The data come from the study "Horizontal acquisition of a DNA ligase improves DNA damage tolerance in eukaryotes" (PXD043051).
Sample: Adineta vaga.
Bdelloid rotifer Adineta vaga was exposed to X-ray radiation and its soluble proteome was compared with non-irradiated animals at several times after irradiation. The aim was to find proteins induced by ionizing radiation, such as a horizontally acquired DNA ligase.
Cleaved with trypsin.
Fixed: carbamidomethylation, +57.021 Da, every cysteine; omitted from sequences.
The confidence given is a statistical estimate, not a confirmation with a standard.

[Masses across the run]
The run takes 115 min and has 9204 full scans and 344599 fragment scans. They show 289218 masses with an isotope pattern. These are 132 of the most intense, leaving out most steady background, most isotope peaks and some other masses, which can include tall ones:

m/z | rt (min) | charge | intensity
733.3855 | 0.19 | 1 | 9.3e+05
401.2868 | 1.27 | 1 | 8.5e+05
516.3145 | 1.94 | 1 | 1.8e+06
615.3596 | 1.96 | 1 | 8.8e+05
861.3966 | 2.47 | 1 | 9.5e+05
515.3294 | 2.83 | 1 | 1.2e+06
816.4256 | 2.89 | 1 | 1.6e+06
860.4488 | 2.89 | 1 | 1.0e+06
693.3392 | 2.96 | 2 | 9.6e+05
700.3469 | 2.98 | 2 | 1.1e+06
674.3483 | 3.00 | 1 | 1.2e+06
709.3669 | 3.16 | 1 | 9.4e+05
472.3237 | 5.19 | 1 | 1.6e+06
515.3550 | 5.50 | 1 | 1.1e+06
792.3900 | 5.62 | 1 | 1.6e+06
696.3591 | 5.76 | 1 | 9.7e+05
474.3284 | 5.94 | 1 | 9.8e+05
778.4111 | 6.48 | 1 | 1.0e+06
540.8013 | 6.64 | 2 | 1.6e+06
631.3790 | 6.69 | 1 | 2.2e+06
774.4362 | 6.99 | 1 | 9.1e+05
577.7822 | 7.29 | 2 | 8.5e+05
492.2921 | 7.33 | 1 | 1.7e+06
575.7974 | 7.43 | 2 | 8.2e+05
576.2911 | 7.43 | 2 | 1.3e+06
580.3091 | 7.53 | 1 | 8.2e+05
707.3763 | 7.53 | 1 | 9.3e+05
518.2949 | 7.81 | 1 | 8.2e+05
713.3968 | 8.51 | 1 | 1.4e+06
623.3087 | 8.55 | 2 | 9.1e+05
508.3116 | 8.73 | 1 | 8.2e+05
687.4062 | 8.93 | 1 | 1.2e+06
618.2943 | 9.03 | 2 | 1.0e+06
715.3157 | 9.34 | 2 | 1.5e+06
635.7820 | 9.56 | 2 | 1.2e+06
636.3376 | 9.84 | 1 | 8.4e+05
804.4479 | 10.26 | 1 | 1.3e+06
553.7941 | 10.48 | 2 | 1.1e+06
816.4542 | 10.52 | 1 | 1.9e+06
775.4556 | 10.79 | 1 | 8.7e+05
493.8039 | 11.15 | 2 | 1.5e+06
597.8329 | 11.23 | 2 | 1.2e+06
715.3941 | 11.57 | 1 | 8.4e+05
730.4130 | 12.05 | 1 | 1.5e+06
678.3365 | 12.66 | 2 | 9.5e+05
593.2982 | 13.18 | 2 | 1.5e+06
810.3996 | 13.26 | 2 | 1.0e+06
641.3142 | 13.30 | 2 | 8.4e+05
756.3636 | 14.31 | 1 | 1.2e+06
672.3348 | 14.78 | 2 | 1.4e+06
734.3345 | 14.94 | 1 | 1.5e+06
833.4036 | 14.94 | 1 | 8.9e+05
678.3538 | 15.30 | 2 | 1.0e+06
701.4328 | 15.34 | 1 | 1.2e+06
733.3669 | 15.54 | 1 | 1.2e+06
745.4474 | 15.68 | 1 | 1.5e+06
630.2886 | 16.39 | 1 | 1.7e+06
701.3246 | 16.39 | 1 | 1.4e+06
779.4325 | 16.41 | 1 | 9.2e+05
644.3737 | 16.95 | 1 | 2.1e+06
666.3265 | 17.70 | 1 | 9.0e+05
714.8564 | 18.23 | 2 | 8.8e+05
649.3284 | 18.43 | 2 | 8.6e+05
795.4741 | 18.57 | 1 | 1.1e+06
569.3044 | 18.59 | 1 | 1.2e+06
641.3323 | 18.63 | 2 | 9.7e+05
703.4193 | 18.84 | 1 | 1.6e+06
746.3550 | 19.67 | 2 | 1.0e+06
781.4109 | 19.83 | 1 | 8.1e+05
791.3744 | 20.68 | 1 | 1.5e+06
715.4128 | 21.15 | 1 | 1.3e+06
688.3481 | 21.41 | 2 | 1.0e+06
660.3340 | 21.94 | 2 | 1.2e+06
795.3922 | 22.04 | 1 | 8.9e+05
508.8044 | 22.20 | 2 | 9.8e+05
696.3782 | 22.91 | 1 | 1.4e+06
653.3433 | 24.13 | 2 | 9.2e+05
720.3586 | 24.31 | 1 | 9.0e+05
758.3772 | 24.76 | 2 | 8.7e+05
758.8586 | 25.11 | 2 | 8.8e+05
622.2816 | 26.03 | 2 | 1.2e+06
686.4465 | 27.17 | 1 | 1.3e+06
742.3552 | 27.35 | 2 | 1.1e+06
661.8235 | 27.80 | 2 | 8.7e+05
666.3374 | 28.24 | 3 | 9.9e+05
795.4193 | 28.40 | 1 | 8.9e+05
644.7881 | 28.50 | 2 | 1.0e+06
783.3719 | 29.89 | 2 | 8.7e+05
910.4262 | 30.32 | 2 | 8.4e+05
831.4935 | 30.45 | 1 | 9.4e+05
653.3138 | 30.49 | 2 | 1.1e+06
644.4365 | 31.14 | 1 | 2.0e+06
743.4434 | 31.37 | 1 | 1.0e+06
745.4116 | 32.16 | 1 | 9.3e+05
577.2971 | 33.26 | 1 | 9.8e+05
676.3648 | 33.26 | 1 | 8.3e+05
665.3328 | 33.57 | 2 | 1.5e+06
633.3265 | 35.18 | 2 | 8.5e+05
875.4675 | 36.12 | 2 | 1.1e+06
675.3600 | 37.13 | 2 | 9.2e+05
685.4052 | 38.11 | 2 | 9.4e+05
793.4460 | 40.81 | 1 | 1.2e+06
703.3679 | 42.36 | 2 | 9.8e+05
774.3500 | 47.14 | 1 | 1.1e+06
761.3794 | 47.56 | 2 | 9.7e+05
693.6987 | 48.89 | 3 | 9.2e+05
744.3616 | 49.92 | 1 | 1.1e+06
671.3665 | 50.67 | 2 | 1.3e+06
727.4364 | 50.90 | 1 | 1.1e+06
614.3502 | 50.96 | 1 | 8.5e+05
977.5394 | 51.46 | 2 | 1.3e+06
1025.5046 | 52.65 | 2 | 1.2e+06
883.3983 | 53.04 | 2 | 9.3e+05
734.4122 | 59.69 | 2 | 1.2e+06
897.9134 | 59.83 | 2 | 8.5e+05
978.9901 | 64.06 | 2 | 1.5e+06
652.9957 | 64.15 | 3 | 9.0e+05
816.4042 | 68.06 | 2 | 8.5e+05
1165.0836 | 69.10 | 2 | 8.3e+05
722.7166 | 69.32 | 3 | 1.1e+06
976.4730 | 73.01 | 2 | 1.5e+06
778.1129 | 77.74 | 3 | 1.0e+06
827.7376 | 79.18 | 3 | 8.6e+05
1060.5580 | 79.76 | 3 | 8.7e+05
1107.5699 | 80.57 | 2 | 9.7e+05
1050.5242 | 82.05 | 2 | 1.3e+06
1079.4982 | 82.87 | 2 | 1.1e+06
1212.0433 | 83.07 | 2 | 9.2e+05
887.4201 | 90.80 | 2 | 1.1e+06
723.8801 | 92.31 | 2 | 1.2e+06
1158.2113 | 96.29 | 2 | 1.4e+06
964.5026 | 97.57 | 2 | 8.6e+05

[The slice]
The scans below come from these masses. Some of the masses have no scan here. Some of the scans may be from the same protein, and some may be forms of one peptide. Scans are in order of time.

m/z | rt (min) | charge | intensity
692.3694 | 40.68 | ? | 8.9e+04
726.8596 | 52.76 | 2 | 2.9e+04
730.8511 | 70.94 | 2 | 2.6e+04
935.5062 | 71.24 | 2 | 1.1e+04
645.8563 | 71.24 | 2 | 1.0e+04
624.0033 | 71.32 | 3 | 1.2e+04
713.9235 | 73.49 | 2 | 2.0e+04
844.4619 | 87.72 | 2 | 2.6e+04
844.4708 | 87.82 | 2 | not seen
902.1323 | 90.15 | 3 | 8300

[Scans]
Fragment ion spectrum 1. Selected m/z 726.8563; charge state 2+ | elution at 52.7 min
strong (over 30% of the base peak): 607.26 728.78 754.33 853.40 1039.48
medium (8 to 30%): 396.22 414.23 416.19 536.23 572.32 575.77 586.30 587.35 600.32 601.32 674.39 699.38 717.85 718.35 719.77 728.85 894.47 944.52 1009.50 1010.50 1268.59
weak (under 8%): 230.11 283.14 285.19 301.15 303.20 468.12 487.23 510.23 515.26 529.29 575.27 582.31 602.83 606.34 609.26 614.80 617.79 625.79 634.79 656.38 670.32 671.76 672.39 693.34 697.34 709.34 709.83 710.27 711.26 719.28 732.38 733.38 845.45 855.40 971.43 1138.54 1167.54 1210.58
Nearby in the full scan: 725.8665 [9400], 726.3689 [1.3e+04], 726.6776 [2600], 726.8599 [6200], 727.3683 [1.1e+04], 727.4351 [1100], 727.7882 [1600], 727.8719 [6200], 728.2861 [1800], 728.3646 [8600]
Peptide: IATQWVFACSNR
How sure: 99%
Competing matches: n/a
Ions assigned: 230.11: TQ internal; 283.14: ATQ-H2O internal; 301.15: ATQ internal; 396.22: b4-H2O; 414.23: b4; 416.19: TQW internal; 487.23: ATQW internal; 515.26: TQWV internal; 536.23: y4; 572.32: a5; 575.27: y9-H2O++; 582.31: b5-H2O; 600.32: b5; 607.26: y5; 625.79: y10-H2O++; 634.79: y10++; 670.32: y11++; 699.38: b6; 717.85: parent-H2O++; 718.35: parent-NH3++; 754.33: y6; 853.40: y7; 1039.48: y8; 1167.54: y9; 1268.59: y10
Probably co-isolated: ELAEDGYSGLEIR, 2+, precursor 726.36. Ions: 587.35: y5; 674.39: y6; 894.47: y8; 1009.50: y9; 1138.54: y10

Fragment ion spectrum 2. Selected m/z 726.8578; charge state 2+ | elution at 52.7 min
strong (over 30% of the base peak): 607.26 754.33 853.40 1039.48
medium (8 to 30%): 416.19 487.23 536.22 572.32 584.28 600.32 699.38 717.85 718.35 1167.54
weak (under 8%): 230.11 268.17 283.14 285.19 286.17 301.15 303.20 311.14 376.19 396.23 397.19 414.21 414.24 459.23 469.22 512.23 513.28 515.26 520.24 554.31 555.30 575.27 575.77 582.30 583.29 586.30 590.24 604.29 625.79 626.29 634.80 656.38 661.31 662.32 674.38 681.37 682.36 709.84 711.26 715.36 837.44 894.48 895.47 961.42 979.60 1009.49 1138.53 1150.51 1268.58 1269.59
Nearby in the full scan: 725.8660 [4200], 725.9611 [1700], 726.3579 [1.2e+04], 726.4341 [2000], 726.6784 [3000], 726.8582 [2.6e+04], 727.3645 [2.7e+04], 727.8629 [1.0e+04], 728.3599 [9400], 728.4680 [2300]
Same precursor as scan 1 and at about the same time. The peaks in common include that scan's y4, y5, y6, y7, y8, y9, y10 and y10++.
Peptide: IATQWVFACSNR
How sure: 99%
Competing matches: n/a
Ions assigned: 230.11: TQ internal; 268.17: b3-H2O; 283.14: ATQ-H2O internal; 286.17: b3; 301.15: ATQ internal; 376.19: y3; 396.23: b4-H2O; 414.21: QWV internal; 414.24: b4; 416.19: TQW internal; 487.23: ATQW internal; 515.26: TQWV internal; 520.24: y8++; 536.22: y4; 572.32: a5; 575.27: y9-H2O++; 575.77: y9-H2O++ isotope; 582.30: b5-H2O; 583.29: b5-NH3; 584.28: y9++; 590.24: y5-NH3; 600.32: b5; 607.26: y5; 625.79: y10-H2O++; 626.29: y10-NH3++; 634.80: y10++; 661.31: y11-H2O++; 681.37: b6-H2O; 682.36: b6-NH3; 699.38: b6; 717.85: parent-H2O++; 718.35: parent-NH3++; 754.33: y6; 853.40: y7; 1039.48: y8; 1150.51: y9-NH3; 1167.54: y9; 1268.58: y10; 1269.59: y10 isotope
Probably co-isolated: ELAEDGYSGLEIR, 2+, precursor 726.36. Ions: 674.38: y6; 837.44: y7; 1009.49: y9; 1138.53: y10

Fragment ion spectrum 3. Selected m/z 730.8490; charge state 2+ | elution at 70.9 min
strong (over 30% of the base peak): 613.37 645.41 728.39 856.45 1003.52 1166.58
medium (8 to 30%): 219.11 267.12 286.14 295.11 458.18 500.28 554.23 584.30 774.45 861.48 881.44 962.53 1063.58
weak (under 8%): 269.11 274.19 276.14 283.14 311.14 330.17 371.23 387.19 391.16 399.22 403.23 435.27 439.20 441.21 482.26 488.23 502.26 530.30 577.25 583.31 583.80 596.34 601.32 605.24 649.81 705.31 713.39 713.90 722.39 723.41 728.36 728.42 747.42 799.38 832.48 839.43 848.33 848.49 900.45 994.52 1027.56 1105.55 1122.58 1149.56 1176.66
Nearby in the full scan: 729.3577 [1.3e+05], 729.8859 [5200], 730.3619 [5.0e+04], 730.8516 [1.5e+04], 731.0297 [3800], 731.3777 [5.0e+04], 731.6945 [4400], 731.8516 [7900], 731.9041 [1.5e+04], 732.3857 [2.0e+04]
Peptide: YMYFQDPLQ(+0.98)VR
How sure: 99%
Competing matches: n/a
Ions assigned: 267.12: a2; 274.19: y2; 276.14: FQ internal; 283.14: YF-CO internal; 295.11: b2; 311.14: YF internal; 391.16: FQD internal; 403.23: y3; 439.20: YFQ internal; 458.18: b3; 502.26: y8++; 554.23: YFQD internal; 577.25: a4; 583.80: y9++; 584.30: y9++ isotope; 596.34: y5-NH3; 605.24: b4; 613.37: y5; 728.39: y6; 839.43: y7-NH3; 848.33: b6; 856.45: y7; 1003.52: y8; 1149.56: y9-NH3; 1166.58: y9

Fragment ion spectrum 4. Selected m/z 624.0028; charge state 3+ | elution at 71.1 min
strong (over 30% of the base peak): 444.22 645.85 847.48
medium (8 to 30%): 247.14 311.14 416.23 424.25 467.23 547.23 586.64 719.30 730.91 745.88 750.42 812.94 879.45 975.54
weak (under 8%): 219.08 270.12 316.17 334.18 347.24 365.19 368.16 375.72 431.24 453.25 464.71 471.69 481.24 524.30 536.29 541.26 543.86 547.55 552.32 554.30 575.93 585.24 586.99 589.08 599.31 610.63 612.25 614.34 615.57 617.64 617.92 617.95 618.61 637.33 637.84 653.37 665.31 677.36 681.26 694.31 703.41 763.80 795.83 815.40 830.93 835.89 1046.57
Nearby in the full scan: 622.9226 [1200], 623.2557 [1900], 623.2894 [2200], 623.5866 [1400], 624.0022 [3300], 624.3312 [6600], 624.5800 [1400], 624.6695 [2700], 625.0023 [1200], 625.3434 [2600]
Peptide: VFYGIPFAQPPVEHLR
How sure: 99%
Competing matches: n/a
Ions assigned: 247.14: b2; 316.17: PFA internal; 334.18: YGI internal; 368.16: FYG internal; 424.25: y7++; 444.22: PFAQ internal; 467.23: b4; 481.24: FYGI internal; 536.29: y4-H2O; 554.30: y4; 645.85: y11++; 653.37: y5; 677.36: b6; 730.91: y13++; 750.42: y6; 847.48: y7; 975.54: y8; 1046.57: y9

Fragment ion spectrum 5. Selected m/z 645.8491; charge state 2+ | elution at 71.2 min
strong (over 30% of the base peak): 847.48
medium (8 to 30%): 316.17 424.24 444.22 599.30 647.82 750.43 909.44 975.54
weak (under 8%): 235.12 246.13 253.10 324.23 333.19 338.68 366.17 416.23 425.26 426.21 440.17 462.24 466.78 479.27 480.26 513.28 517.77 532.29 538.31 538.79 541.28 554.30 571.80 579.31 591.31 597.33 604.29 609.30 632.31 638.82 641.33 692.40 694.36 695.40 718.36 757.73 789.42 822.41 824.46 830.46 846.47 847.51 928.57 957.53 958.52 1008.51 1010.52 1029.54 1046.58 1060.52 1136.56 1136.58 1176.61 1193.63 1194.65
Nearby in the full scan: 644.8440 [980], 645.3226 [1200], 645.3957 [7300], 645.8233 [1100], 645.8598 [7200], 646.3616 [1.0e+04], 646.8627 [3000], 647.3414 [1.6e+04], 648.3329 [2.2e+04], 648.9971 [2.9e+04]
Compared with scan 4, the neutral mass is about 579.30 Da lighter. Recurring here: scan 4's y6, y7, y7++, y8 and y9.
Peptide: PFAQPPVEHLR
How sure: 99%
Competing matches: n/a
Ions assigned: 316.17: b3; 416.23: a4; 424.24: y7++; 426.21: b4-H2O; 444.22: b4; 479.27: y8-H2O++; 513.28: a5; 541.28: b5; 597.33: y10++; 750.43: y6; 830.46: y7-NH3; 847.48: y7; 957.53: y8-H2O; 958.52: y8-NH3; 975.54: y8; 1029.54: y9-NH3; 1046.58: y9; 1176.61: y10-NH3; 1193.63: y10

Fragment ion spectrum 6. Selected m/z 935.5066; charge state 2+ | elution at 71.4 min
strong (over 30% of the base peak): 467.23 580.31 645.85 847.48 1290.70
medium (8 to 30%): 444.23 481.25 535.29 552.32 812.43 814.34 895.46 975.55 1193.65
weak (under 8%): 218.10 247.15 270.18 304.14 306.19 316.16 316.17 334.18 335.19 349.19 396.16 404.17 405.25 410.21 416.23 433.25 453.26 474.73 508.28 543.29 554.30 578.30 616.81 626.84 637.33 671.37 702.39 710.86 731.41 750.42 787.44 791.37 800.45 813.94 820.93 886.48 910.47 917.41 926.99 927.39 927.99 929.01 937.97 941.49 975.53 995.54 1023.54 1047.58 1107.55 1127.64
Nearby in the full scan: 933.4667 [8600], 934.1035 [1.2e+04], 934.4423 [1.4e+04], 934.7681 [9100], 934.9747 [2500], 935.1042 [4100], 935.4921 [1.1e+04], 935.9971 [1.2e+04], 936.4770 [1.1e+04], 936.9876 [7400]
The same neutral mass as scan 4, at another charge and at about the same time. Recurring here: scan 4's b2, b4, y4, y6, y7, y8 and y11++.
Peptide: VFYGIPFAQPPVEHLR
How sure: 99%
Competing matches: n/a
Ions assigned: 247.15: b2; 334.18: YGI internal; 410.21: b3; 444.23: PFAQ internal; 467.23: b4; 481.25: FYGI internal; 552.32: a5; 554.30: y4; 580.31: b5; 637.33: y11-NH3++; 645.85: y11++; 702.39: y12++; 750.42: y6; 812.43: y14++; 847.48: y7; 895.46: b8; 926.99: parent-NH3++; 975.55: y8; 995.54: a9; 1023.54: b9; 1193.65: y10; 1290.70: y11

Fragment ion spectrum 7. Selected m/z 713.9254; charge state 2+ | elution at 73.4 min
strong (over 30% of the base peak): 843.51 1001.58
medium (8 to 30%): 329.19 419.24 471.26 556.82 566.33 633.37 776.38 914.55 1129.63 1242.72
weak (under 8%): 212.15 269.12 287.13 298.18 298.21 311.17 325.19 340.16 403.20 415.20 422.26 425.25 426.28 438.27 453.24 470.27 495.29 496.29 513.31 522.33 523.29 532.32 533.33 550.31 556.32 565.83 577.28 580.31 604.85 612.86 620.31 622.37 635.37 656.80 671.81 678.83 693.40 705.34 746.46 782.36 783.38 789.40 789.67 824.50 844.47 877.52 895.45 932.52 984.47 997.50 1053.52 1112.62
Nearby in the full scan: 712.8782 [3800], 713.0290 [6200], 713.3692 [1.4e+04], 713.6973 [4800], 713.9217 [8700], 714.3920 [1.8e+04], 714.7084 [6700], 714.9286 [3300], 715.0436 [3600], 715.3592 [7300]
Peptide: AIIQSAPLTIPFR
How sure: 95%
Competing matches: n/a
Ions assigned: 298.21: b3; 311.17: IQS-H2O internal; 329.19: IQS internal; 419.24: y3; 422.26: y7++; 426.28: b4; 495.29: b5-H2O; 513.31: b5; 522.33: PLTIP internal; 532.32: y4; 556.32: y10-H2O++; 556.82: y10-NH3++; 566.33: b6-H2O; 612.86: y11-H2O++; 633.37: y5; 746.46: y6; 843.51: y7; 877.52: b9-H2O; 914.55: y8; 1001.58: y9; 1112.62: y10-NH3; 1129.63: y10; 1242.72: y11

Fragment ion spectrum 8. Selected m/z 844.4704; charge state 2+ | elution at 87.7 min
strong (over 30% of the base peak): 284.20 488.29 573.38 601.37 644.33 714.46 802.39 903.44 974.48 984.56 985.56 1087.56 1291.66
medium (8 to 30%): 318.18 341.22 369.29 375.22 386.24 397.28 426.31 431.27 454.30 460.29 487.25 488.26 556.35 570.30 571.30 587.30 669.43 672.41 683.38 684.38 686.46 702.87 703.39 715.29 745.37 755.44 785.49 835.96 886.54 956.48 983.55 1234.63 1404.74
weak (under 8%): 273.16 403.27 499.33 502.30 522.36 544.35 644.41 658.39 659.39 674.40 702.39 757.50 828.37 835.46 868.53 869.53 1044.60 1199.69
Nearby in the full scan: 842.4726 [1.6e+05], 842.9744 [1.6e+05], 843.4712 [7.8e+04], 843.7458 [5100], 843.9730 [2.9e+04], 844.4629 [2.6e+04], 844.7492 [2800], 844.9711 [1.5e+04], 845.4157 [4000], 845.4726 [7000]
Peptide: LGILGFLATGTGPN(+0.98)DIK
How sure: 98%
Competing matches: n/a
Ions assigned: 284.20: b3; 318.18: LGF internal; 341.22: GILG internal; 369.29: a4; 375.22: y3; 397.28: b4; 426.31: a5; 431.27: ILGF internal; 454.30: b5; 573.38: a6; 587.30: y5; 601.37: b6; 644.33: y6; 686.46: a7; 702.87: y14++; 714.46: b7; 745.37: y7; 757.50: a8; 785.49: b8; 802.39: y8; 835.46: parent-H2O++; 835.96: parent-NH3++; 868.53: b9-H2O; 886.54: b9; 903.44: y9; 956.48: y10-H2O; 974.48: y10; 1044.60: b11; 1087.56: y11; 1234.63: y12; 1291.66: y13; 1404.74: y14

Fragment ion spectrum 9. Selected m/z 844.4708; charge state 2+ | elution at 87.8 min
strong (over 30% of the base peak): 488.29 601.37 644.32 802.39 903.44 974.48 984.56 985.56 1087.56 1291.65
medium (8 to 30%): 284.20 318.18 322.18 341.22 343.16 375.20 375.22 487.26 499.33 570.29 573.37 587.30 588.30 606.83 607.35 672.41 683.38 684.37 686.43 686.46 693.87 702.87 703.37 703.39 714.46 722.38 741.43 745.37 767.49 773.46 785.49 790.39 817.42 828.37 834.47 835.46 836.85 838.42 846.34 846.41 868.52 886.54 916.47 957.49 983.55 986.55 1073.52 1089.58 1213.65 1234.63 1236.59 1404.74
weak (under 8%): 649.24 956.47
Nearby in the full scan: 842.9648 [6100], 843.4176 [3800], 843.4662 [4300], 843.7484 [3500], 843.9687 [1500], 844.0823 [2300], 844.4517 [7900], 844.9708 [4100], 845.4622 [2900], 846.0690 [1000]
The same precursor as scan 8 and at about the same time. Recurring here: that scan's y8, y9, y10, y11, y12, y13, y14 and y14++.
Peptide: LGILGFLATGTGPN(+0.98)DIK
How sure: 98%
Competing matches: n/a
Ions assigned: 284.20: b3; 341.22: GILG internal; 375.22: y3; 573.37: a6; 587.30: y5; 601.37: b6; 644.32: y6; 686.46: a7; 693.87: y14-H2O++; 702.87: y14++; 703.37: y14++ isotope; 714.46: b7; 745.37: y7; 767.49: b8-H2O; 785.49: b8; 802.39: y8; 835.46: parent-H2O++; 886.54: b9; 903.44: y9; 956.47: y10-H2O; 974.48: y10; 1087.56: y11; 1234.63: y12; 1291.65: y13; 1404.74: y14

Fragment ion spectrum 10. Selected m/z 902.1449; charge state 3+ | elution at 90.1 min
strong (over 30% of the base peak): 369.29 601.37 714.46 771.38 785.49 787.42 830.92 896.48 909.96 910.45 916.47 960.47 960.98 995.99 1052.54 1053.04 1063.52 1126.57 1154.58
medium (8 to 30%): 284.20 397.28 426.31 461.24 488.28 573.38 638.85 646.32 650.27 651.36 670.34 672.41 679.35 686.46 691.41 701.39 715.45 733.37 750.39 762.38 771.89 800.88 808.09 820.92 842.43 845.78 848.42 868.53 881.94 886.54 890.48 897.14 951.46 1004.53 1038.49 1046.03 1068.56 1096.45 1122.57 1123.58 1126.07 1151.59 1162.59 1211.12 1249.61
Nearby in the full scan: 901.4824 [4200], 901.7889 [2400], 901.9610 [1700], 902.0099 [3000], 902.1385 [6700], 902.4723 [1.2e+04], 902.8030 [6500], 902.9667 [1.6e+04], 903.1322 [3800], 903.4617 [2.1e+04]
Against scan 9, this peptide measures about 1016.49 Da heavier. The peaks in common include scan 9's b3, b6, b7, b8 and b9. Shifted by that mass, divided by the ion's charge: scan 9's y14++ to 1211.12 (y23++ here).
Peptide: LGILGFLATGTGPN(+0.98)DIKGNYGILDQR
How sure: 70%
Competing matches: LGILGFLATGTGPNDIKGN(+0.98)YGILDQR 10%
Ions assigned, assuming the first: 284.20: b3; 369.29: a4; 397.28: b4; 601.37: b6; 638.85: y11++; 686.46: a7; 701.39: y6; 714.46: b7; 785.49: b8; 830.92: y15++; 868.53: b9-H2O; 886.54: b9; 896.48: parent-NH3+++; 909.96: y17++; 910.45: y17++ isotope; 951.46: y18-H2O++; 960.47: y18++; 960.98: y18++ isotope; 995.99: y19++; 1052.54: y20++; 1053.04: y20++ isotope; 1126.07: y21++; 1126.57: y21++ isotope; 1154.58: y22++; 1211.12: y23++

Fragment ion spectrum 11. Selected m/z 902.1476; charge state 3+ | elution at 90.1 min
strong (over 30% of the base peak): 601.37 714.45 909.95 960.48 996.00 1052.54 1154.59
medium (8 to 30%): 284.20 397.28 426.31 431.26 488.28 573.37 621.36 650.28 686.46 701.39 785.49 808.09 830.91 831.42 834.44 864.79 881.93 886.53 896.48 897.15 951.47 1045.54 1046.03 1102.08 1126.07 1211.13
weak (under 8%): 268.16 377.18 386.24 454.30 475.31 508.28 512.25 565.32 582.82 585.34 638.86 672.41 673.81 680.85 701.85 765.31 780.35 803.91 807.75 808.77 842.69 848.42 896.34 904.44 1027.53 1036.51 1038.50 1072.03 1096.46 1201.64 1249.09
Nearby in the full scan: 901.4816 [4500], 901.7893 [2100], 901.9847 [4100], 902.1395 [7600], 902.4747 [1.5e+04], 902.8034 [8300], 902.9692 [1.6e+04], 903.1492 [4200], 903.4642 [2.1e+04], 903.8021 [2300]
Against scan 9, the neutral mass is about 1016.49 Da heavier. Shared peaks include scan 9's b3, b6, b7, b8 and b9. Moved by the same mass, divided by the ion's charge: that scan's y14++ to 1211.13 (y23++ here).
Peptide: LGILGFLATGTGPNDIKGN(+0.98)YGILDQR
How sure: 50%
Competing matches: LGILGFLATGTGPN(+0.98)DIKGNYGILDQR 15%; LGILGFLATGTGPNDIKGNYGILDQ(+0.98)R 10%
Ions assigned, assuming the first: 284.20: b3; 397.28: b4; 426.31: a5; 431.26: ILGF internal; 454.30: b5; 573.37: a6; 601.37: b6; 686.46: a7; 701.39: y6; 714.45: b7; 785.49: b8; 807.75: y23+++; 830.91: y15++; 886.53: b9; 896.48: parent-NH3+++; 909.95: y17++; 951.47: y18-H2O++; 960.48: y18++; 996.00: y19++; 1036.51: y9; 1052.54: y20++; 1126.07: y21++; 1154.59: y22++; 1201.64: b24++; 1211.13: y23++

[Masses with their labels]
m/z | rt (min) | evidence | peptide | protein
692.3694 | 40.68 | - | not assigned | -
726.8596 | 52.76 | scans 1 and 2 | IATQWVFACSNR | Carboxylic ester hydrolase (A0A813MZN2)
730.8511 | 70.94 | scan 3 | YMYFQDPLQ(+0.98)VR | Carboxylic ester hydrolase (A0A813MZN2)
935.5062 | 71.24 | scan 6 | VFYGIPFAQPPVEHLR | Carboxylic ester hydrolase (A0A813MZN2)
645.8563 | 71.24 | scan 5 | PFAQPPVEHLR | Carboxylic ester hydrolase (A0A813MZN2)
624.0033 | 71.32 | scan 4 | VFYGIPFAQPPVEHLR | Carboxylic ester hydrolase (A0A813MZN2)
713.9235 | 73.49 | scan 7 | AIIQSAPLTIPFR | Carboxylic ester hydrolase (A0A813MZN2)
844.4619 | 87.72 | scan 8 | LGILGFLATGTGPN(+0.98)DIK | Carboxylic ester hydrolase (A0A813MZN2)
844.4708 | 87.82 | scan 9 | LGILGFLATGTGPN(+0.98)DIK | Carboxylic ester hydrolase (A0A813MZN2)
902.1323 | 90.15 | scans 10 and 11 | LGILGFLATGTGPN(+0.98)DIKGNYGILDQR (uncertain) | Carboxylic ester hydrolase (A0A813MZN2), if the peptide is right

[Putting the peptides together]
- Scans 1, 2, 3, 4, 5, 6, 7, 8 and 9: 6 peptides of Carboxylic ester hydrolase (EDS130_LOCUS1189, A0A813MZN2, Adineta ricciae). These scans cover residues 43-58, 162-178, 235-247, 391-402 and 495-505 of its 526 residues. Scans 10 and 11 may belong here too.